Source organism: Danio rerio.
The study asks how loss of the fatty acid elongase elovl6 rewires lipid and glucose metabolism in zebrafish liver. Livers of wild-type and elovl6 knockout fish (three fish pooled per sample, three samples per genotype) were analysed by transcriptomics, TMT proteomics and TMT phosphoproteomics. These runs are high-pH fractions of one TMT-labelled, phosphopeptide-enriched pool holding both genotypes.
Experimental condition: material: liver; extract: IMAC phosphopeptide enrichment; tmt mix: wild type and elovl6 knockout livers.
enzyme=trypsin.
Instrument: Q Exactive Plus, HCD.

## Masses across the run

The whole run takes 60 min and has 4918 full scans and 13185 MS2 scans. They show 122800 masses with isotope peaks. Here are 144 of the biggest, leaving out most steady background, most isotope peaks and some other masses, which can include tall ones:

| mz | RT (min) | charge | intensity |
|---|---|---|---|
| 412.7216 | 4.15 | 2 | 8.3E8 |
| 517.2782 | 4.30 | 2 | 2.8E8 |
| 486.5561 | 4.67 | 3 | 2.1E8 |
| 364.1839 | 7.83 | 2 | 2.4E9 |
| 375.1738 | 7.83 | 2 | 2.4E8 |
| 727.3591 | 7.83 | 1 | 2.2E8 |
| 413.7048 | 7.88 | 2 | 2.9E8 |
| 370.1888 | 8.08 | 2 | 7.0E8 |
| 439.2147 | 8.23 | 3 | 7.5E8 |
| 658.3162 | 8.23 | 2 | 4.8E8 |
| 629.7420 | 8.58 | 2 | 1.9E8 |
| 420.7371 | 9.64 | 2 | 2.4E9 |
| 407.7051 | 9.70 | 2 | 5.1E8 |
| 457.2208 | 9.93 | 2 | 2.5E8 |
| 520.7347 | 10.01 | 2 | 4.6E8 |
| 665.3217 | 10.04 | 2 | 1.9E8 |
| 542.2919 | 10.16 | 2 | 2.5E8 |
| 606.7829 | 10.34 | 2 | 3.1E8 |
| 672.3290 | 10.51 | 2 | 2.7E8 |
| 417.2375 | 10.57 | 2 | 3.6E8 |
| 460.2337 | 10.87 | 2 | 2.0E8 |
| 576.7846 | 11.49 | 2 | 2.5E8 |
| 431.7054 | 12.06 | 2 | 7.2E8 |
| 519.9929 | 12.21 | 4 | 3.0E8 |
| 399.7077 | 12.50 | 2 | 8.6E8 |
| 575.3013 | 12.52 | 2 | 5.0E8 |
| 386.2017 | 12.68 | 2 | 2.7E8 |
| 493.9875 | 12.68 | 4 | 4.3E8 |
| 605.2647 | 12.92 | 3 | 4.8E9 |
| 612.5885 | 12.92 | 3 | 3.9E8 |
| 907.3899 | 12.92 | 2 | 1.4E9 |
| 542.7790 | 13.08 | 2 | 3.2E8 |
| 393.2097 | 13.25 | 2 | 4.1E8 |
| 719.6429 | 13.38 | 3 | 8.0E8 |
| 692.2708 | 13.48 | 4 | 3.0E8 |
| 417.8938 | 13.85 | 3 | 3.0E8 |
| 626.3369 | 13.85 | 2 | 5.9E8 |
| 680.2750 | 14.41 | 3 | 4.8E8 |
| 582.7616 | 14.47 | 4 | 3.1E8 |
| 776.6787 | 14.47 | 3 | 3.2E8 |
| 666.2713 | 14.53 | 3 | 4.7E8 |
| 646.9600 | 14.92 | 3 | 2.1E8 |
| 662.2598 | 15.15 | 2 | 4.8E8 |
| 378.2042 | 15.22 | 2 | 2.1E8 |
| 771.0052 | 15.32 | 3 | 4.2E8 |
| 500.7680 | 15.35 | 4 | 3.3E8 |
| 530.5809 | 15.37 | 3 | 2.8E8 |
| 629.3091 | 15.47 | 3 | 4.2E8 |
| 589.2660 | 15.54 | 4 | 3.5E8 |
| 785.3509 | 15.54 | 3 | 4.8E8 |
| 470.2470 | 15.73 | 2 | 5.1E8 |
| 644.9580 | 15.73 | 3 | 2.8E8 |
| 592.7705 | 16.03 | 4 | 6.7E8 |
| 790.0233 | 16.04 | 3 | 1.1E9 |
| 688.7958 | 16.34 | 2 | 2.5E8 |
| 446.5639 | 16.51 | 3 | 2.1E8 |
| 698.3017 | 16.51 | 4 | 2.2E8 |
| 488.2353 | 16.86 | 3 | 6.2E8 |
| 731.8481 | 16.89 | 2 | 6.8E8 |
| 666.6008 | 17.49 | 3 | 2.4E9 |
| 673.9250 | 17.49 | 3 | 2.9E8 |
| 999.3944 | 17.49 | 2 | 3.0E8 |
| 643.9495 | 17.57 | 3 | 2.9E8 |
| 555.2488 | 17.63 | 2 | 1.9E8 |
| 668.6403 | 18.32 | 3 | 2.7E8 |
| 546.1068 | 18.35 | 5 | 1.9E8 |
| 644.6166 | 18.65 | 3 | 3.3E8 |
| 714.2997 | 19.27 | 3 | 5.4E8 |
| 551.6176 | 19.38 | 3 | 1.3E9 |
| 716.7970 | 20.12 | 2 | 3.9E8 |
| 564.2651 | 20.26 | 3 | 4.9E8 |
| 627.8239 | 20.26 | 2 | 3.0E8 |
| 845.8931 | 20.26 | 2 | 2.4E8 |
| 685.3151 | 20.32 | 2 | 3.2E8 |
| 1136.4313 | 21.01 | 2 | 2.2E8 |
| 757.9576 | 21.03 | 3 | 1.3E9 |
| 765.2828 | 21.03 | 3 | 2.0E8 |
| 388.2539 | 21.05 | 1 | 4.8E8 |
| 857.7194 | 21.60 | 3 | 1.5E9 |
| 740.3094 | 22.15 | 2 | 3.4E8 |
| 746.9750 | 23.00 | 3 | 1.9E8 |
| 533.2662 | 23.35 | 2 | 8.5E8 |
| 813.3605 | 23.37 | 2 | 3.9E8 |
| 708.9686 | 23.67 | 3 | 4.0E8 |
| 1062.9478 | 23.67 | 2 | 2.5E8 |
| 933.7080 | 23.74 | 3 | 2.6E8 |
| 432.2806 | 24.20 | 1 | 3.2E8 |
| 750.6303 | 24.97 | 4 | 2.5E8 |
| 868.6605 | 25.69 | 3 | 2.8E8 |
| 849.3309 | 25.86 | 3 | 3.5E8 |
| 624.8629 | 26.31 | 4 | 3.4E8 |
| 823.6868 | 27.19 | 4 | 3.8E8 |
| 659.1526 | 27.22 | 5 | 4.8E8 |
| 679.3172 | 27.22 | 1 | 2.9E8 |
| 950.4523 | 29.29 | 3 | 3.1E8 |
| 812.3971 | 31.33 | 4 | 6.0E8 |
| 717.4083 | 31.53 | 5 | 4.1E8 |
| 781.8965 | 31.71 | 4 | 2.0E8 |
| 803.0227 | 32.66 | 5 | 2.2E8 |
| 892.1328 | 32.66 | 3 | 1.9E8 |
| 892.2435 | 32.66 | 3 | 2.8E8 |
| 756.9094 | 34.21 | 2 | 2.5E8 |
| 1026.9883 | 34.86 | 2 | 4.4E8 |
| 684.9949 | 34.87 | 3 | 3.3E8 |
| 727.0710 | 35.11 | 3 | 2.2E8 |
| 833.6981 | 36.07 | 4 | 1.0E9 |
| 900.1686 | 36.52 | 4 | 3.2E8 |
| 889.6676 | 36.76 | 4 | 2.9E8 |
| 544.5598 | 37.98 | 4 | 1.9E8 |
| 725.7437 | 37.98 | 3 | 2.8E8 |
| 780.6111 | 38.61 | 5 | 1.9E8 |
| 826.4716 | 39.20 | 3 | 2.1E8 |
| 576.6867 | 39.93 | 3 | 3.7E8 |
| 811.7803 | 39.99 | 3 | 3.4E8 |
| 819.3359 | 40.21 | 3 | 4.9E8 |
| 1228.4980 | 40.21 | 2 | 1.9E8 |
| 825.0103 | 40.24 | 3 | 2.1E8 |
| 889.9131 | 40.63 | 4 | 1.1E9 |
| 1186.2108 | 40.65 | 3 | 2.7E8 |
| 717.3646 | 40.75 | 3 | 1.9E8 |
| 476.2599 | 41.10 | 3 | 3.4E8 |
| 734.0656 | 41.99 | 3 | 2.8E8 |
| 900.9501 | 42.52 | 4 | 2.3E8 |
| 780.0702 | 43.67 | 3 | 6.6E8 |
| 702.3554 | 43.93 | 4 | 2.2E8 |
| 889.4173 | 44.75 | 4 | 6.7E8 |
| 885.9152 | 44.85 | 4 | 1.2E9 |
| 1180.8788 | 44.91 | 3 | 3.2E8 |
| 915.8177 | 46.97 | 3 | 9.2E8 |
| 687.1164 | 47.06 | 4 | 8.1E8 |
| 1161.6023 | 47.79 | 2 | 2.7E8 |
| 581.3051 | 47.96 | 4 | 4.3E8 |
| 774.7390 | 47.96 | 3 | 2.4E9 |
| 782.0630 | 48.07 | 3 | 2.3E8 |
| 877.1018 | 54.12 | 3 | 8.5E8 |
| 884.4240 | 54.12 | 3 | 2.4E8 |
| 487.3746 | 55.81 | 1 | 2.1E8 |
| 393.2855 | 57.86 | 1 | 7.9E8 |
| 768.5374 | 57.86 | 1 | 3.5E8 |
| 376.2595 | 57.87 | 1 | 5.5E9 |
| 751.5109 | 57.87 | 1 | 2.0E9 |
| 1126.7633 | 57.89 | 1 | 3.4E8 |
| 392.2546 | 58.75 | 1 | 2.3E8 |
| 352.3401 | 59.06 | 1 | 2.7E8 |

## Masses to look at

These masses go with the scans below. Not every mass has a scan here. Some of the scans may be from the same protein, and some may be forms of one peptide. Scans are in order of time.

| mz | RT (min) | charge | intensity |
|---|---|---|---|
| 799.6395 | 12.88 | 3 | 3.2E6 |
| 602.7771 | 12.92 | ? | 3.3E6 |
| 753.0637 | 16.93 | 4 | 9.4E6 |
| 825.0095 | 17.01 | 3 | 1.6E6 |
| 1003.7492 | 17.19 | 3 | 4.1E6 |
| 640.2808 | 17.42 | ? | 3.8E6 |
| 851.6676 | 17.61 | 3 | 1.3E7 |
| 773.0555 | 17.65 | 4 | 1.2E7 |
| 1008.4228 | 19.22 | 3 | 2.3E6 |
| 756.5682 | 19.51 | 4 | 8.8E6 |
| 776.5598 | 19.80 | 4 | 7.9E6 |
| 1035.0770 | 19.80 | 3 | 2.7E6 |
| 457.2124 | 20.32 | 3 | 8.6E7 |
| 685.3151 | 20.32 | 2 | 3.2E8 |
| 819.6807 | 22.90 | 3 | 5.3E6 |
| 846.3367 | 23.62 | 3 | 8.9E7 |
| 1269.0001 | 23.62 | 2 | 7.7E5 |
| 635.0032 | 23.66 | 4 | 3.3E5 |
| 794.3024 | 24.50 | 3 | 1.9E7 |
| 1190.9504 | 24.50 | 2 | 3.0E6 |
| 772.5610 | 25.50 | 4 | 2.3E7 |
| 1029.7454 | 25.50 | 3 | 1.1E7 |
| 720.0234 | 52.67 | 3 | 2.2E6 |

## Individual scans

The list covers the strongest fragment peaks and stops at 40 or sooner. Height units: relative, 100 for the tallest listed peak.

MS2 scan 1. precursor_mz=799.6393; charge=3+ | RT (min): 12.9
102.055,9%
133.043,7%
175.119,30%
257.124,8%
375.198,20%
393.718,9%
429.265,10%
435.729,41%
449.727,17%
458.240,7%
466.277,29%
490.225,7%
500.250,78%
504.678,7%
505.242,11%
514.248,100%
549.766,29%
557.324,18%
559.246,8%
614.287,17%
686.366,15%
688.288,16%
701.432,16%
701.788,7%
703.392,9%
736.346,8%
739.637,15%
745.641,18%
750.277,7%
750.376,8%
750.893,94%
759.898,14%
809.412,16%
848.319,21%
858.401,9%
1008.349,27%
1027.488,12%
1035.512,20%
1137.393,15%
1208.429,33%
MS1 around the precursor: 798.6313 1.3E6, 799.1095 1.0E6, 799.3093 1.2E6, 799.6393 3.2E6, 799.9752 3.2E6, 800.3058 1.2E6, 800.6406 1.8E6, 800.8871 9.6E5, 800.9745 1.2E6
Best hit: [TMT6plex]-AQQEM[Oxidation]EEAEC[Carbamidomethyl]C[Carbamidomethyl]ES[Phospho]DAER (very likely)
Protein: Bile salt export pump (abcb11b, A0A8M1RNN7)
Fragment matches: 102.055 E immonium | 133.043 C(cam) immonium | 175.119 y1+ | 375.198 y3+ | 429.265 b2+ | 490.225 y4+ | 504.678 y8-H3PO4++ | 557.324 b3+ | 559.246 y5-H3PO4+ | 686.366 b4+ | 688.288 y6-H3PO4+ | 848.319 y7-H3PO4+ | 1008.349 y8-H3PO4+ | 1027.488 b7-CH4SO+ | 1137.393 y9-H3PO4+ | 1208.429 y10-H3PO4+

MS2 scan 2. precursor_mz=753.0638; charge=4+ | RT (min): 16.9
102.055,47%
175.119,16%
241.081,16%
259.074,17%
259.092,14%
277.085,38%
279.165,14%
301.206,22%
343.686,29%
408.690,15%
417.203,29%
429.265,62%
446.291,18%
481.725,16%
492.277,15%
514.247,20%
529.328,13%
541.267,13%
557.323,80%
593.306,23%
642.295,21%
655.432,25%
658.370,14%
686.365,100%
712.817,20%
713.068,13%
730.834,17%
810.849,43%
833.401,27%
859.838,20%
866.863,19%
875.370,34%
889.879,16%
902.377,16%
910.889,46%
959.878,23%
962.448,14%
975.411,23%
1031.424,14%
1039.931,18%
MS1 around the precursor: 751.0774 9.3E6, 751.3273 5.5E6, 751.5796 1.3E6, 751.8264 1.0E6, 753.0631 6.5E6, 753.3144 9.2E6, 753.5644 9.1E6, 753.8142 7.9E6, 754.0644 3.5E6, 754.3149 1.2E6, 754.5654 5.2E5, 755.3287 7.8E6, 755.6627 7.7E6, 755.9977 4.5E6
Best hit: [TMT6plex]-AQQEMEEAEC[Carbamidomethyl]C[Carbamidomethyl]ESDAERRS[Phospho]LNR picked at isotope +2 (very likely)
Protein: Bile salt export pump (abcb11b, A0A8M1RNN7)
Fragment matches: 102.055 E immonium | 175.119 y1+ | 301.206 b1+ | 429.265 b2+ | 492.277 y8-H3PO4++ | 529.328 a3+ | 541.267 y8++ | 557.323 b3+ | 593.306 y10-H3PO4++ | 642.295 y10++ | 658.370 a4+ | 686.365 b4+

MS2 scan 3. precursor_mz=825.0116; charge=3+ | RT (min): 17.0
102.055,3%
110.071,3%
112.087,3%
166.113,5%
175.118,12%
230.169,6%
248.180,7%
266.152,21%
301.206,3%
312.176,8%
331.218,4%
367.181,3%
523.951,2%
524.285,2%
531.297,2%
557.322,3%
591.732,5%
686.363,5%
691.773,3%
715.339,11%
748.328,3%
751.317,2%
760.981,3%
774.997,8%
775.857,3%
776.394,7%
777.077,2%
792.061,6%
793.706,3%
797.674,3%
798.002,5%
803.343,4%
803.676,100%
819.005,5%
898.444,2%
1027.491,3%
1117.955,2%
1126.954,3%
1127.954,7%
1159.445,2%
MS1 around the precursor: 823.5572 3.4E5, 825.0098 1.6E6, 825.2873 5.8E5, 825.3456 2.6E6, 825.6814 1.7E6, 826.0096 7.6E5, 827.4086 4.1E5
Against scan 1, this peptide measures about 76.12 Da heavier. Recurring here: that scan's b3+, b4+ and y1+.
Best hit: [TMT6plex]-AQQEM[Oxidation]EEAEC[Carbamidomethyl]C[Carbamidomethyl]ESDAERR (near certain)
Protein: Bile salt export pump (abcb11b, A0A8M1RNN7)
Fragment matches: 102.055 E immonium | 112.087 R-NH3 immonium | 166.113 y2++ | 175.118 y1+ | 230.169 tag ion | 266.152 y4++ | 301.206 b1+ | 331.218 y2+ | 367.181 y6++ | 531.297 y4+ | 557.322 b3+ | 591.732 y9++ | 686.363 b4+ | 691.773 y11++ | 715.339 y6-H2O+ | 803.676 prec-CH4SO+++ | 819.005 prec-H2O+++ | 898.444 b6-CH4SO+ | 1027.491 b7-CH4SO+

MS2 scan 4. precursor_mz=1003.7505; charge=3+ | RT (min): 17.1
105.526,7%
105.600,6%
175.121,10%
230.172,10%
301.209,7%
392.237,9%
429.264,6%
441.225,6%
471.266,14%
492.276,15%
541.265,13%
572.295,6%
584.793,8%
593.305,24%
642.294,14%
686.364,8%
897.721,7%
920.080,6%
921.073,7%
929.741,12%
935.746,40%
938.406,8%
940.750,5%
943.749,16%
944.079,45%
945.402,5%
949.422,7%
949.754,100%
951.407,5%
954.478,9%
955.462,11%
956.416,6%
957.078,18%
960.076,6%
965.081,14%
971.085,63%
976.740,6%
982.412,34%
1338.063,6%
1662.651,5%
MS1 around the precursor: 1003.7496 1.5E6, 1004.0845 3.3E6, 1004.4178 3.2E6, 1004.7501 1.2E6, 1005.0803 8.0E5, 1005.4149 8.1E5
Best hit: [TMT6plex]-AQQEMEEAEC[Carbamidomethyl]C[Carbamidomethyl]ESDAERRS[Phospho]LNR picked at isotope +2 (very likely)
Protein: Bile salt export pump (abcb11b, A0A8M1RNN7)
Fragment matches: 175.121 y1+ | 301.209 b1+ | 392.237 y6-H3PO4++ | 429.264 b2+ | 441.225 y6++ | 471.266 y4-H3PO4+ | 492.276 y8-H3PO4++ | 541.265 y8++ | 593.305 y10-H3PO4++ | 642.294 y10++ | 686.364 b4+ | 982.412 y16-H3PO4++

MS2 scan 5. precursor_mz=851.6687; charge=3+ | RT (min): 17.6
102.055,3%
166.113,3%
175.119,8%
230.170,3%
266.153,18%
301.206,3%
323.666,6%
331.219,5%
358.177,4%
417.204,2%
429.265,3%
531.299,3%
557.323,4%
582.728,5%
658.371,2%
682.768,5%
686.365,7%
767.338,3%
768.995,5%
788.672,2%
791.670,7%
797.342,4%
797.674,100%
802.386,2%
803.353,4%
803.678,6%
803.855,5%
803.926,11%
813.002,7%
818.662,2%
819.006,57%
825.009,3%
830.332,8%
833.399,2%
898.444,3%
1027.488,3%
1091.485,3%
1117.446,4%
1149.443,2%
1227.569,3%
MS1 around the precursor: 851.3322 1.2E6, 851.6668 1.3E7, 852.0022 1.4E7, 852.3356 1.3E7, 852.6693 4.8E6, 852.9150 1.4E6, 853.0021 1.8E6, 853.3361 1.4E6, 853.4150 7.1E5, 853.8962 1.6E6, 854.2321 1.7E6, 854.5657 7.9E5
Compared with scan 3, the neutral mass is about 79.97 Da heavier. The peaks in common include scan 3's b1+, b3+, b4+, y1+, y2+, y2++, y4+ and y4++.
Best hit: [TMT6plex]-AQQEM[Oxidation]EEAEC[Carbamidomethyl]C[Carbamidomethyl]ES[Phospho]DAERR (near certain)
Protein: Bile salt export pump (abcb11b, A0A8M1RNN7)
Fragment matches: 102.055 E immonium | 166.113 y2++ | 175.119 y1+ | 230.170 tag ion | 266.153 y4++ | 301.206 b1+ | 323.666 y5++ | 331.219 y2+ | 358.177 y6-H3PO4++ | 429.265 b2+ | 531.299 y4+ | 557.323 b3+ | 582.728 y9-H3PO4++ | 658.371 a4+ | 682.768 y11-H3PO4++ | 686.365 b4+ | 819.006 prec-H3PO4+++ | 830.332 prec-CH4SO+++ | 833.399 b5+ | 898.444 b6-CH4SO+ | 1027.488 b7-CH4SO+ | 1091.485 b7+ | 1227.569 b9-CH4SO+

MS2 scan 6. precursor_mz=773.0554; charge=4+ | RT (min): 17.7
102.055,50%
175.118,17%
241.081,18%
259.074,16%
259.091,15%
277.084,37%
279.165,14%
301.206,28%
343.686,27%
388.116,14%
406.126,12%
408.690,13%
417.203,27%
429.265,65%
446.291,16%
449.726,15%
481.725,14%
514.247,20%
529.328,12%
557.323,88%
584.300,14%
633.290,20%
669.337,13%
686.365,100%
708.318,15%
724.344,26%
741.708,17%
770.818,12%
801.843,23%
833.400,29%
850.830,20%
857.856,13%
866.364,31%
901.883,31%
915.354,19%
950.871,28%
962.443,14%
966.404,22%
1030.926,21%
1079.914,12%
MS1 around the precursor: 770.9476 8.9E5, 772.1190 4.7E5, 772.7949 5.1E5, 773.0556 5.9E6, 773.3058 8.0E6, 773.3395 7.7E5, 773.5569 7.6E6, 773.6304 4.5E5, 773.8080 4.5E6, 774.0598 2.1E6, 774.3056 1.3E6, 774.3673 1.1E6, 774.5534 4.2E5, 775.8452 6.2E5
Best hit: [TMT6plex]-AQQEMEEAEC[Carbamidomethyl]C[Carbamidomethyl]ES[Phospho]DAERRS[Phospho]LNR picked at isotope +2 (likely) / [TMT6plex]-AQQEMEEAEC[Carbamidomethyl]C[Carbamidomethyl]ES[Phospho]DAERRS[Phospho]LN[Deamidated]R picked at isotope +1 (long shot)
A deamidated peptide is hard to tell from a heavier isotope of the unmodified one.
Protein: Bile salt export pump (abcb11b, A0A8M1RNN7)
Fragment matches for the leading candidate: 102.055 E immonium | 175.118 y1+ | 301.206 b1+ | 429.265 b2+ | 529.328 a3+ | 557.323 b3+ | 633.290 y10-H3PO4++ | 669.337 b4-NH3+ | 686.365 b4+ | 708.318 y5-NH3+

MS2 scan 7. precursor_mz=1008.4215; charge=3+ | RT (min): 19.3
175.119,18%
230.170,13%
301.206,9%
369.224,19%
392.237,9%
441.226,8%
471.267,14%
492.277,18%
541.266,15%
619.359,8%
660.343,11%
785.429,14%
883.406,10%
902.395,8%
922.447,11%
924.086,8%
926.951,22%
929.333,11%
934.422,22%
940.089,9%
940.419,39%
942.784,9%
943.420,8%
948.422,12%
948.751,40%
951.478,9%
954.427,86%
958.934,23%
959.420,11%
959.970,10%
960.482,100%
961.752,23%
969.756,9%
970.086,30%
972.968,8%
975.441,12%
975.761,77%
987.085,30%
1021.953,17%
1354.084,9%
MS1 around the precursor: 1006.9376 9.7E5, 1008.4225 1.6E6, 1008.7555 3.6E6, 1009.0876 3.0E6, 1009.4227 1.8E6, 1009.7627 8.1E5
Compared with scan 3, the neutral mass is about 550.23 Da heavier. Shared peaks include scan 3's b1+ and y1+. Moved by the same mass, divided by the ion's charge: that scan's y2++ to 441.226 (y6++ here), y4++ to 541.266 (y8++ here).
Best hit: [TMT6plex]-AQQEM[Oxidation]EEAEC[Carbamidomethyl]C[Carbamidomethyl]ESDAERRS[Phospho]LNR (toss-up)
Protein: Bile salt export pump (abcb11b, A0A8M1RNN7), if the peptide is right
Fragment matches: 175.119 y1+ | 230.170 tag ion | 301.206 b1+ | 392.237 y6-H3PO4++ | 441.226 y6++ | 471.267 y4-H3PO4+ | 492.277 y8-H3PO4++ | 541.266 y8++ | 975.761 prec-H3PO4+++ | 987.085 prec-CH4SO+++

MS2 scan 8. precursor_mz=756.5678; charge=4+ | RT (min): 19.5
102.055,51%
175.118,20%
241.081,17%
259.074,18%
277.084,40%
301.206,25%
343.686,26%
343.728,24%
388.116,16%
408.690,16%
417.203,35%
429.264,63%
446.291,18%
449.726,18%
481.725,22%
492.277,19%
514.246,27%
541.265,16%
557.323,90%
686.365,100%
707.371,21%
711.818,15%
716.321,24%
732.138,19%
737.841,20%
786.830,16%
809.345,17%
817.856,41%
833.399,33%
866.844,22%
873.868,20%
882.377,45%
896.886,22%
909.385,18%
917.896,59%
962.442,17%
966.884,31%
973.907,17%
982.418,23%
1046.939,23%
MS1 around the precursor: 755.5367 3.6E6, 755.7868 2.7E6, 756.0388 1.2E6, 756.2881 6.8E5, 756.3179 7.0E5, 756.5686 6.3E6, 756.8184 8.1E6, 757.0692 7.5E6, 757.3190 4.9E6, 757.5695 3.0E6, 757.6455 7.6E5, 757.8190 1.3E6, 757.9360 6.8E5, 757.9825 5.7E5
Relative to scan 5, the neutral mass is about 470.26 Da heavier. Recurring here: that scan's b1+, b2+, b3+, b4+, b5+ and y1+.
Best hit: [TMT6plex]-AQQEM[Oxidation]EEAEC[Carbamidomethyl]C[Carbamidomethyl]ESDAERRS[Phospho]LNR (near certain)
Protein: Bile salt export pump (abcb11b, A0A8M1RNN7)
Fragment matches: 102.055 E immonium | 175.118 y1+ | 259.074 int. EM[Oxidation]-H2O | 277.084 int. EM[Oxidation] | 301.206 b1+ | 429.264 b2+ | 492.277 y8-H3PO4++ | 541.265 y8++ | 557.323 b3+ | 686.365 b4+ | 737.841 y12-H3PO4++ | 786.830 y12++ | 817.856 y13-H3PO4++ | 833.399 b5+ | 866.844 y13++ | 882.377 y14-H3PO4++ | 917.896 y15-H3PO4++ | 962.442 b6+ | 966.884 y15++ | 982.418 y16-H3PO4++ | 1046.939 y17-H3PO4++

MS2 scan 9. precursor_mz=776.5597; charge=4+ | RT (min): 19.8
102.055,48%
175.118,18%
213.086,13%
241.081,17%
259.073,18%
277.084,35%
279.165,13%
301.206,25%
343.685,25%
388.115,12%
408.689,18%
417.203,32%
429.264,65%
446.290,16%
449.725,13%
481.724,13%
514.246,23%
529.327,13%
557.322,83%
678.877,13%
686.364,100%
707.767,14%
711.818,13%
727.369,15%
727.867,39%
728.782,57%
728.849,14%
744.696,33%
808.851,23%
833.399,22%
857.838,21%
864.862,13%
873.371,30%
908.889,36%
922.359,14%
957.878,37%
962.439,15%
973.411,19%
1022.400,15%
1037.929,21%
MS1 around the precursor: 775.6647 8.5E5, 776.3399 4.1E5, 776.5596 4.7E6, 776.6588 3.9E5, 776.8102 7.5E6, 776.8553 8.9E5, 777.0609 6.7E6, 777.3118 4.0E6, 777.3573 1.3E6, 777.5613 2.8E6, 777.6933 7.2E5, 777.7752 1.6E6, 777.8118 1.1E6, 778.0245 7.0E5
Compared with scan 8, the neutral mass is about 79.97 Da heavier. The peaks in common include scan 8's b1+, b2+, b3+, b4+, b5+, b6+ and y1+.
Best hit: [TMT6plex]-AQQEM[Oxidation]EEAEC[Carbamidomethyl]C[Carbamidomethyl]ES[Phospho]DAERRS[Phospho]LNR (very likely)
Protein: Bile salt export pump (abcb11b, A0A8M1RNN7)
Fragment matches: 102.055 E immonium | 175.118 y1+ | 259.073 int. EM[Oxidation]-H2O | 277.084 int. EM[Oxidation] | 301.206 b1+ | 429.264 b2+ | 529.327 a3+ | 557.322 b3+ | 686.364 b4+ | 833.399 b5+ | 857.838 y13-H3PO4++ | 922.359 y14-H3PO4++ | 957.878 y15-H3PO4++ | 962.439 b6+ | 1022.400 y16-H3PO4++

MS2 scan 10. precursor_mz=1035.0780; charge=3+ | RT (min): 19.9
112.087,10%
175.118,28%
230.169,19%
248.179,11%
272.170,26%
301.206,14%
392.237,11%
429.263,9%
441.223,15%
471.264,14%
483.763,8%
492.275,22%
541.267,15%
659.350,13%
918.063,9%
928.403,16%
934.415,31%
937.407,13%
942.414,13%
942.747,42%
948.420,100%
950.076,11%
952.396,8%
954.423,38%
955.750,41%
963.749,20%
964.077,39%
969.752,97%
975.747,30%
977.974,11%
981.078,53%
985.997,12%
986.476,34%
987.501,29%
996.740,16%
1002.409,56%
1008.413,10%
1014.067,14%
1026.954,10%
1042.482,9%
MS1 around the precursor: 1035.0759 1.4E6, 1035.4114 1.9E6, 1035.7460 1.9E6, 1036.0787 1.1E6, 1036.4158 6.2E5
The same neutral mass as scan 9, in a different charge state and at about the same time. Recurring here: that scan's b1+, b2+ and y1+.
Best hit: [TMT6plex]-AQQEM[Oxidation]EEAEC[Carbamidomethyl]C[Carbamidomethyl]ES[Phospho]DAERRS[Phospho]LNR (very likely)
Protein: Bile salt export pump (abcb11b, A0A8M1RNN7)
Fragment matches: 112.087 R-NH3 immonium | 175.118 y1+ | 230.169 tag ion | 301.206 b1+ | 392.237 y6-H3PO4++ | 429.263 b2+ | 441.223 y6++ | 471.264 y4-H3PO4+ | 492.275 y8-H3PO4++ | 541.267 y8++ | 1002.409 prec-H3PO4+++

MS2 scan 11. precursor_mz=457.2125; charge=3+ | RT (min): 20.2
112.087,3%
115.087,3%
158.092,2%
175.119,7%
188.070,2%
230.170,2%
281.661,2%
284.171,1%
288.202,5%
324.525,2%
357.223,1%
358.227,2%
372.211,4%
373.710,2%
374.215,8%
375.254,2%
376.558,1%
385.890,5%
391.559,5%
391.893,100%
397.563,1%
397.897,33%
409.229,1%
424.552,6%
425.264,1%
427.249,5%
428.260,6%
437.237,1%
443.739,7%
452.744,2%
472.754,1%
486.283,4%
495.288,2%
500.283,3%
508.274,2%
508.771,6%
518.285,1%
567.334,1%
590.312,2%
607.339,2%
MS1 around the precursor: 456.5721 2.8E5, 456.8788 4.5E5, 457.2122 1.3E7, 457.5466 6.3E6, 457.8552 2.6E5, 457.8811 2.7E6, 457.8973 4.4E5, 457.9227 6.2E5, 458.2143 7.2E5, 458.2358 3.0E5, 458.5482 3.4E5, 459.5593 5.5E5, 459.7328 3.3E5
Best hit: [TMT6plex]-AGS[Phospho]YRAS[Phospho]LR (near certain)
Protein: Bile salt export pump (abcb11b, A0A8M1RNN7)
Fragment matches: 112.087 R-NH3 immonium | 158.092 y1-NH3+ | 175.119 y1+ | 230.170 tag ion | 288.202 y2+ | 357.223 y3-H3PO4+ | 358.227 b2+ | 373.710 b5-H3PO4++ | 374.215 y6-H3PO4++ | 409.229 b6-H3PO4++ | 424.552 prec-H3PO4+++ | 427.249 b3-H3PO4+ | 428.260 y4-H3PO4+ | 590.312 b4-H3PO4+

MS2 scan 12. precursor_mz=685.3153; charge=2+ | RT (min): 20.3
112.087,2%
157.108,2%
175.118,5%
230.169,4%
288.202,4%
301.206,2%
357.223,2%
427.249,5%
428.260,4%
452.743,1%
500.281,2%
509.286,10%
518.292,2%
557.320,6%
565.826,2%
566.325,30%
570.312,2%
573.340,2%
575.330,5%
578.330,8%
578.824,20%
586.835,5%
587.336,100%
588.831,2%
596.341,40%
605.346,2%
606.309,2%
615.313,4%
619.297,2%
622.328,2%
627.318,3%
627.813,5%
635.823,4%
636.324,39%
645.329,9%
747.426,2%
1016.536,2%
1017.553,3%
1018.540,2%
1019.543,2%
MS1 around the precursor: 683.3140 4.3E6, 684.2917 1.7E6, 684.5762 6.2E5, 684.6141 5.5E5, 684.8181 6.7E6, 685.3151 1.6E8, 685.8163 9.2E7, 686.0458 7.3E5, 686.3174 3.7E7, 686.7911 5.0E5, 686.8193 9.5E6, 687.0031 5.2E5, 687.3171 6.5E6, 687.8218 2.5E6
Best hit: [TMT6plex]-AGS[Phospho]YRAS[Phospho]LR (near certain)
Protein: Bile salt export pump (abcb11b, A0A8M1RNN7)
Fragment matches: 112.087 R-NH3 immonium | 157.108 y1-H2O+ | 175.118 y1+ | 230.169 tag ion | 288.202 y2+ | 301.206 b1+ | 357.223 y3-H3PO4+ | 427.249 b3-H3PO4+ | 428.260 y4-H3PO4+ | 636.324 prec-H3PO4++ | 747.426 y6-H3PO4+

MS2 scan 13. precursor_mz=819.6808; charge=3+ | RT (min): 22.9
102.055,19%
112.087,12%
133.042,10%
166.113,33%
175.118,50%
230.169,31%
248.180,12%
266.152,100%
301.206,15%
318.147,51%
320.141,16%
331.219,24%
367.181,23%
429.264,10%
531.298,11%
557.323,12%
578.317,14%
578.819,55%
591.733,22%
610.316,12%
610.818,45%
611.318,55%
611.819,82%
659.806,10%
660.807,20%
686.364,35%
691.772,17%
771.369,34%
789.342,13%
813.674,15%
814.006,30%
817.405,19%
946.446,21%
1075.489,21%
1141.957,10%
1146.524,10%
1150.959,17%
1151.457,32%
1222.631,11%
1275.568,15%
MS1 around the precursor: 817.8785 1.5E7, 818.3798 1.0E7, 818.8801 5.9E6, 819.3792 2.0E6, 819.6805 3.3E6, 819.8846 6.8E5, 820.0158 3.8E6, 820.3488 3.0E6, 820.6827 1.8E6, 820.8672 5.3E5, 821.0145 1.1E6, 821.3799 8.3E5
Against scan 3, this peptide measures about 15.99 Da lighter. Recurring here: that scan's y1+, y2+, y2++, y4+, y4++, y6++, y9++ and y11++.
Best hit: [TMT6plex]-AQQEMEEAEC[Carbamidomethyl]C[Carbamidomethyl]ESDAERR (near certain)
Protein: Bile salt export pump (abcb11b, A0A8M1RNN7)
Fragment matches: 102.055 E immonium | 112.087 R-NH3 immonium | 133.042 C(cam) immonium | 166.113 y2++ | 175.118 y1+ | 230.169 tag ion | 266.152 y4++ | 301.206 b1+ | 331.219 y2+ | 367.181 y6++ | 429.264 b2+ | 531.298 y4+ | 557.323 b3+ | 591.733 y9++ | 686.364 b4+ | 691.772 y11++ | 813.674 prec-H2O+++ | 814.006 prec-NH3+++ | 817.405 b5+ | 946.446 b6+ | 1075.489 b7+ | 1141.957 b17++ | 1146.524 b8+ | 1275.568 b9+

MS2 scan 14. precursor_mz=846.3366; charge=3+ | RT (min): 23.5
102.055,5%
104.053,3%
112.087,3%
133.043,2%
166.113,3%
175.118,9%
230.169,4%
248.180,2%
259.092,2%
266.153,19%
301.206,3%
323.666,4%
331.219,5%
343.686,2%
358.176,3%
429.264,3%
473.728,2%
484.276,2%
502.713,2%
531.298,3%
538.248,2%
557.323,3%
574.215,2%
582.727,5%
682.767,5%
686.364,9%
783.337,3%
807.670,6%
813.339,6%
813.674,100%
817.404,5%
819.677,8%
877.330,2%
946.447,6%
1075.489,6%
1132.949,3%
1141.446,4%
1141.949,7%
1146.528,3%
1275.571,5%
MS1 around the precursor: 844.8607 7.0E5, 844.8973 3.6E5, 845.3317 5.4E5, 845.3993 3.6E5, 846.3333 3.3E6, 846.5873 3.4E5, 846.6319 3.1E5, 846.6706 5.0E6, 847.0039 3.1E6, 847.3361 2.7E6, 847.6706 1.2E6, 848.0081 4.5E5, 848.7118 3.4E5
Compared with scan 5, this peptide measures about 16.00 Da lighter. The peaks in common include scan 5's b3+, b4+, y1+, y2+, y2++, y4+, y4++ and y5++. Moved by the same mass: that scan's b5+ to 817.404, b7+ to 1075.489.
Best hit: [TMT6plex]-AQQEMEEAEC[Carbamidomethyl]C[Carbamidomethyl]ES[Phospho]DAERR (near certain)
Protein: Bile salt export pump (abcb11b, A0A8M1RNN7)
Fragment matches: 102.055 E immonium | 104.053 M immonium | 112.087 R-NH3 immonium | 133.043 C(cam) immonium | 166.113 y2++ | 175.118 y1+ | 230.169 tag ion | 259.092 int. EE | 266.153 y4++ | 301.206 b1+ | 323.666 y5++ | 331.219 y2+ | 358.176 y6-H3PO4++ | 429.264 b2+ | 502.713 y8-H3PO4++ | 531.298 y4+ | 557.323 b3+ | 582.727 y9-H3PO4++ | 682.767 y11-H3PO4++ | 686.364 b4+ | 813.674 prec-H3PO4+++ | 817.404 b5+ | 877.330 y14-H3PO4++ | 946.447 b6+ | 1075.489 b7+ | 1132.949 b17-H3PO4++ | 1146.528 b8+ | 1275.571 b9+

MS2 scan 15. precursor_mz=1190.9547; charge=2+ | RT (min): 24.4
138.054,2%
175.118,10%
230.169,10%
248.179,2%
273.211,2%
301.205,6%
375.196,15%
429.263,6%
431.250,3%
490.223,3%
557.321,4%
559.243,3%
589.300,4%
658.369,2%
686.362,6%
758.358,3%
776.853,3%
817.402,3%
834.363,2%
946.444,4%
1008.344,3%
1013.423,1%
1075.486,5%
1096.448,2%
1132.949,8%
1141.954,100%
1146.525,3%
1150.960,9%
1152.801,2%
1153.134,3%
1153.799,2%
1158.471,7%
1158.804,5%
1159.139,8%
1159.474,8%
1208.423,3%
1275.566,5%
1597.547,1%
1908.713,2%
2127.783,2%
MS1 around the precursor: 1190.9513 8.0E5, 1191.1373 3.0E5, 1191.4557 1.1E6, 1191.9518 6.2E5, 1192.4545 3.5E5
Relative to scan 1, the neutral mass is about 16.00 Da lighter. Shared peaks include that scan's b2+, b3+, b4+, y1+, y3+ and y4+.
Best hit: [TMT6plex]-AQQEMEEAEC[Carbamidomethyl]C[Carbamidomethyl]ES[Phospho]DAER (near certain)
Protein: Bile salt export pump (abcb11b, A0A8M1RNN7)
Fragment matches: 175.118 y1+ | 230.169 tag ion | 273.211 a1+ | 301.205 b1+ | 375.196 y3+ | 429.263 b2+ | 490.223 y4+ | 557.321 b3+ | 559.243 y5-H3PO4+ | 658.369 a4+ | 686.362 b4+ | 817.402 b5+ | 946.444 b6+ | 1008.344 y8-H3PO4+ | 1075.486 b7+ | 1141.954 prec-H3PO4++ | 1146.525 b8+ | 1208.423 y10-H3PO4+ | 1275.566 b9+ | 1597.547 y13-H3PO4+ | 1908.713 b14-H3PO4+

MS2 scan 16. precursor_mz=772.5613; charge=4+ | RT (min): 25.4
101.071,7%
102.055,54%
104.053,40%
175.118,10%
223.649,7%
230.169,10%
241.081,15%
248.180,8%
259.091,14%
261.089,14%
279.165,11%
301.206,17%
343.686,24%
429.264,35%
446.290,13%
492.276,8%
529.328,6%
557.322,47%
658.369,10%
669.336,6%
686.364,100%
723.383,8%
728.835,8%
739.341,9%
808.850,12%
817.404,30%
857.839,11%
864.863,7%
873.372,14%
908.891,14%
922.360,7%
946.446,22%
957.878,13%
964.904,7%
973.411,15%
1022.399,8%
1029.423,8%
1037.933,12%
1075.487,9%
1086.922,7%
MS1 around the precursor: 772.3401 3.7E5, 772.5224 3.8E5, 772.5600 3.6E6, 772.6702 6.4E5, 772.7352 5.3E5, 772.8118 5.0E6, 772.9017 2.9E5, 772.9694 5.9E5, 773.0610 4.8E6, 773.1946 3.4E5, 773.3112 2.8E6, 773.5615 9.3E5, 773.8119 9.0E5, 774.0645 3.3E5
Relative to scan 9, this peptide measures about 15.99 Da lighter. Shared peaks include scan 9's b1+, b2+, b3+, b4+ and y1+. Shifted by that mass: that scan's b5+ to 817.404, b6+ to 946.446.
Best hit: [TMT6plex]-AQQEMEEAEC[Carbamidomethyl]C[Carbamidomethyl]ES[Phospho]DAERRS[Phospho]LNR (near certain)
Protein: Bile salt export pump (abcb11b, A0A8M1RNN7)
Fragment matches: 101.071 Q immonium | 102.055 E immonium | 104.053 M immonium | 175.118 y1+ | 230.169 tag ion | 241.081 int. EE-H2O | 259.091 int. EE | 261.089 int. EM | 301.206 b1+ | 429.264 b2+ | 492.276 y8-H3PO4++ | 529.328 a3+ | 557.322 b3+ | 658.369 a4+ | 669.336 b4-NH3+ | 686.364 b4+ | 817.404 b5+ | 857.839 y13-H3PO4++ | 922.360 y14-H3PO4++ | 946.446 b6+ | 957.878 y15-H3PO4++ | 1022.399 y16-H3PO4++ | 1075.487 b7+ | 1086.922 y17-H3PO4++

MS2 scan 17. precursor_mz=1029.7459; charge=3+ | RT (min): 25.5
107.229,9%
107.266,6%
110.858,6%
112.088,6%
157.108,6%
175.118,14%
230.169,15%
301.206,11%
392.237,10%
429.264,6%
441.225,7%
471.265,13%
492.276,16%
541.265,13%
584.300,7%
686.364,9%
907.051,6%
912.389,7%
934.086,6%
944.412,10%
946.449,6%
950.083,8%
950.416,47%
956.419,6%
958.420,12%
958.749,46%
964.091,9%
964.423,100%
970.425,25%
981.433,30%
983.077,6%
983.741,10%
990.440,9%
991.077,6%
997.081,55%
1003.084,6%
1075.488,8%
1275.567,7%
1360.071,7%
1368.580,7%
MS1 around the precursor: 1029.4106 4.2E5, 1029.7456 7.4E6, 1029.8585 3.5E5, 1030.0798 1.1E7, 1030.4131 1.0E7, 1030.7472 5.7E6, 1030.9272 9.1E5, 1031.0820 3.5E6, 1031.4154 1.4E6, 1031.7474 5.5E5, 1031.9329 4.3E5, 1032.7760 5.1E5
The same neutral mass as scan 16, in a different charge state and at about the same time. Shared peaks include that scan's b1+, b2+, b4+, b6+, b7+ and y1+.
Best hit: [TMT6plex]-AQQEMEEAEC[Carbamidomethyl]C[Carbamidomethyl]ES[Phospho]DAERRS[Phospho]LNR (very likely)
Protein: Bile salt export pump (abcb11b, A0A8M1RNN7)
Fragment matches: 112.088 R-NH3 immonium | 157.108 y1-H2O+ | 175.118 y1+ | 230.169 tag ion | 301.206 b1+ | 392.237 y6-H3PO4++ | 429.264 b2+ | 441.225 y6++ | 471.265 y4-H3PO4+ | 492.276 y8-H3PO4++ | 541.265 y8++ | 686.364 b4+ | 946.449 b6+ | 997.081 prec-H3PO4+++ | 1075.488 b7+ | 1275.567 b9+

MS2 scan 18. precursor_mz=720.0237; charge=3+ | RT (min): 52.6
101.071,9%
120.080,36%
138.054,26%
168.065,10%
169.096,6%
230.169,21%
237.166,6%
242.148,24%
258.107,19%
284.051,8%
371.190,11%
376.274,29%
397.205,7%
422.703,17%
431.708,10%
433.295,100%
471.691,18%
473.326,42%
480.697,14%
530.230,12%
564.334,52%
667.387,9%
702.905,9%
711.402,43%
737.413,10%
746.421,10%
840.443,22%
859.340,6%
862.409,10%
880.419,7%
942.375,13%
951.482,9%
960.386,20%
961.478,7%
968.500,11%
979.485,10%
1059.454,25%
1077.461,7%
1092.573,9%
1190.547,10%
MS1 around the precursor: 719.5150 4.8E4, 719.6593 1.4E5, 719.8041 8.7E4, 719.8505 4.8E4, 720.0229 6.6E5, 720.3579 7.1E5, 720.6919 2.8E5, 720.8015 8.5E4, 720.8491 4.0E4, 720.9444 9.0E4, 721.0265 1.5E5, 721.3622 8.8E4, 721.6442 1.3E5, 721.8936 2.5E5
Best hit: [TMT6plex]-SYS[Phospho]ETTVLQEFMGK[TMT6plex] (likely) / [TMT6plex]-S[Phospho]YSETTVLQEFMGK[TMT6plex] (long shot)
The doubt is over which residue is modified.
Protein: Bile salt export pump (abcb11b, A0A8M1RNN7)
Fragment matches for the leading candidate: 101.071 Q immonium | 120.080 F immonium | 230.169 tag ion | 242.148 int. LQ | 258.107 int. QE | 371.190 int. LQE | 376.274 y1+ | 433.295 y2+ | 564.334 y3+ | 711.402 y4+ | 840.443 y5+ | 859.340 b5-H2O+ | 880.419 b6-H3PO4+ | 951.482 y6-NH3+ | 960.386 b6-H2O+ | 968.500 y6+ | 979.485 b7-H3PO4+ | 1059.454 b7-H2O+ | 1077.461 b7+ | 1092.573 b8-H3PO4+ | 1190.547 b8+

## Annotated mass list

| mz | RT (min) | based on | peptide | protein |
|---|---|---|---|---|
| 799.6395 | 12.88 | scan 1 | [TMT6plex]-AQQEM[Oxidation]EEAEC[Carbamidomethyl]C[Carbamidomethyl]ES[Phospho]DAER | abcb11b |
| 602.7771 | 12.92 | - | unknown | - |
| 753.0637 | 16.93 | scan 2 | [TMT6plex]-AQQEMEEAEC[Carbamidomethyl]C[Carbamidomethyl]ESDAERRS[Phospho]LNR picked at isotope +2 | abcb11b |
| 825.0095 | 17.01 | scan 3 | [TMT6plex]-AQQEM[Oxidation]EEAEC[Carbamidomethyl]C[Carbamidomethyl]ESDAERR | abcb11b |
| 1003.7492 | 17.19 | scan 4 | [TMT6plex]-AQQEMEEAEC[Carbamidomethyl]C[Carbamidomethyl]ESDAERRS[Phospho]LNR picked at isotope +2 | abcb11b |
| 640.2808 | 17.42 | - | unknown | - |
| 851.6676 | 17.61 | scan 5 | [TMT6plex]-AQQEM[Oxidation]EEAEC[Carbamidomethyl]C[Carbamidomethyl]ES[Phospho]DAERR | abcb11b |
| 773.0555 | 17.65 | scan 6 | [TMT6plex]-AQQEMEEAEC[Carbamidomethyl]C[Carbamidomethyl]ES[Phospho]DAERRS[Phospho]LNR picked at isotope +2 (uncertain) | abcb11b |
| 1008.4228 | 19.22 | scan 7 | [TMT6plex]-AQQEM[Oxidation]EEAEC[Carbamidomethyl]C[Carbamidomethyl]ESDAERRS[Phospho]LNR (uncertain) | abcb11b, if the peptide is right |
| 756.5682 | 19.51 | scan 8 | [TMT6plex]-AQQEM[Oxidation]EEAEC[Carbamidomethyl]C[Carbamidomethyl]ESDAERRS[Phospho]LNR | abcb11b |
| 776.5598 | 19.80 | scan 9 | [TMT6plex]-AQQEM[Oxidation]EEAEC[Carbamidomethyl]C[Carbamidomethyl]ES[Phospho]DAERRS[Phospho]LNR | abcb11b |
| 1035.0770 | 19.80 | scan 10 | [TMT6plex]-AQQEM[Oxidation]EEAEC[Carbamidomethyl]C[Carbamidomethyl]ES[Phospho]DAERRS[Phospho]LNR | abcb11b |
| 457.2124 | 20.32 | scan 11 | [TMT6plex]-AGS[Phospho]YRAS[Phospho]LR | abcb11b |
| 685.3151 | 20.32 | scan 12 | [TMT6plex]-AGS[Phospho]YRAS[Phospho]LR | abcb11b |
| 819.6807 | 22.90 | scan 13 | [TMT6plex]-AQQEMEEAEC[Carbamidomethyl]C[Carbamidomethyl]ESDAERR | abcb11b |
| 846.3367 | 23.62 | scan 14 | [TMT6plex]-AQQEMEEAEC[Carbamidomethyl]C[Carbamidomethyl]ES[Phospho]DAERR | abcb11b |
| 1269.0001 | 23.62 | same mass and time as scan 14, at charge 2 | [TMT6plex]-AQQEMEEAEC[Carbamidomethyl]C[Carbamidomethyl]ES[Phospho]DAERR | abcb11b |
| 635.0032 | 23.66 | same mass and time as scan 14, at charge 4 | [TMT6plex]-AQQEMEEAEC[Carbamidomethyl]C[Carbamidomethyl]ES[Phospho]DAERR | abcb11b |
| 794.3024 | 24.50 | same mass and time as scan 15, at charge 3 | [TMT6plex]-AQQEMEEAEC[Carbamidomethyl]C[Carbamidomethyl]ES[Phospho]DAER | abcb11b |
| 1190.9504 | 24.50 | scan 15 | [TMT6plex]-AQQEMEEAEC[Carbamidomethyl]C[Carbamidomethyl]ES[Phospho]DAER | abcb11b |
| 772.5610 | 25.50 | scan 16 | [TMT6plex]-AQQEMEEAEC[Carbamidomethyl]C[Carbamidomethyl]ES[Phospho]DAERRS[Phospho]LNR | abcb11b |
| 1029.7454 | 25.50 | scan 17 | [TMT6plex]-AQQEMEEAEC[Carbamidomethyl]C[Carbamidomethyl]ES[Phospho]DAERRS[Phospho]LNR | abcb11b |
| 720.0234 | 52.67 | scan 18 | [TMT6plex]-SYS[Phospho]ETTVLQEFMGK[TMT6plex] (site uncertain) | abcb11b |

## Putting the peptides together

- Scans 1, 2, 3, 4, 5, 6, 8, 9, 10, 11, 12, 13, 14, 15, 16, 17 and 18: 5 peptides of Bile salt export pump (abcb11b, A0A8M1RNN7). These scans cover residues 679-709 and 739-752 of its 1348 residues. Scan 7 may belong here too.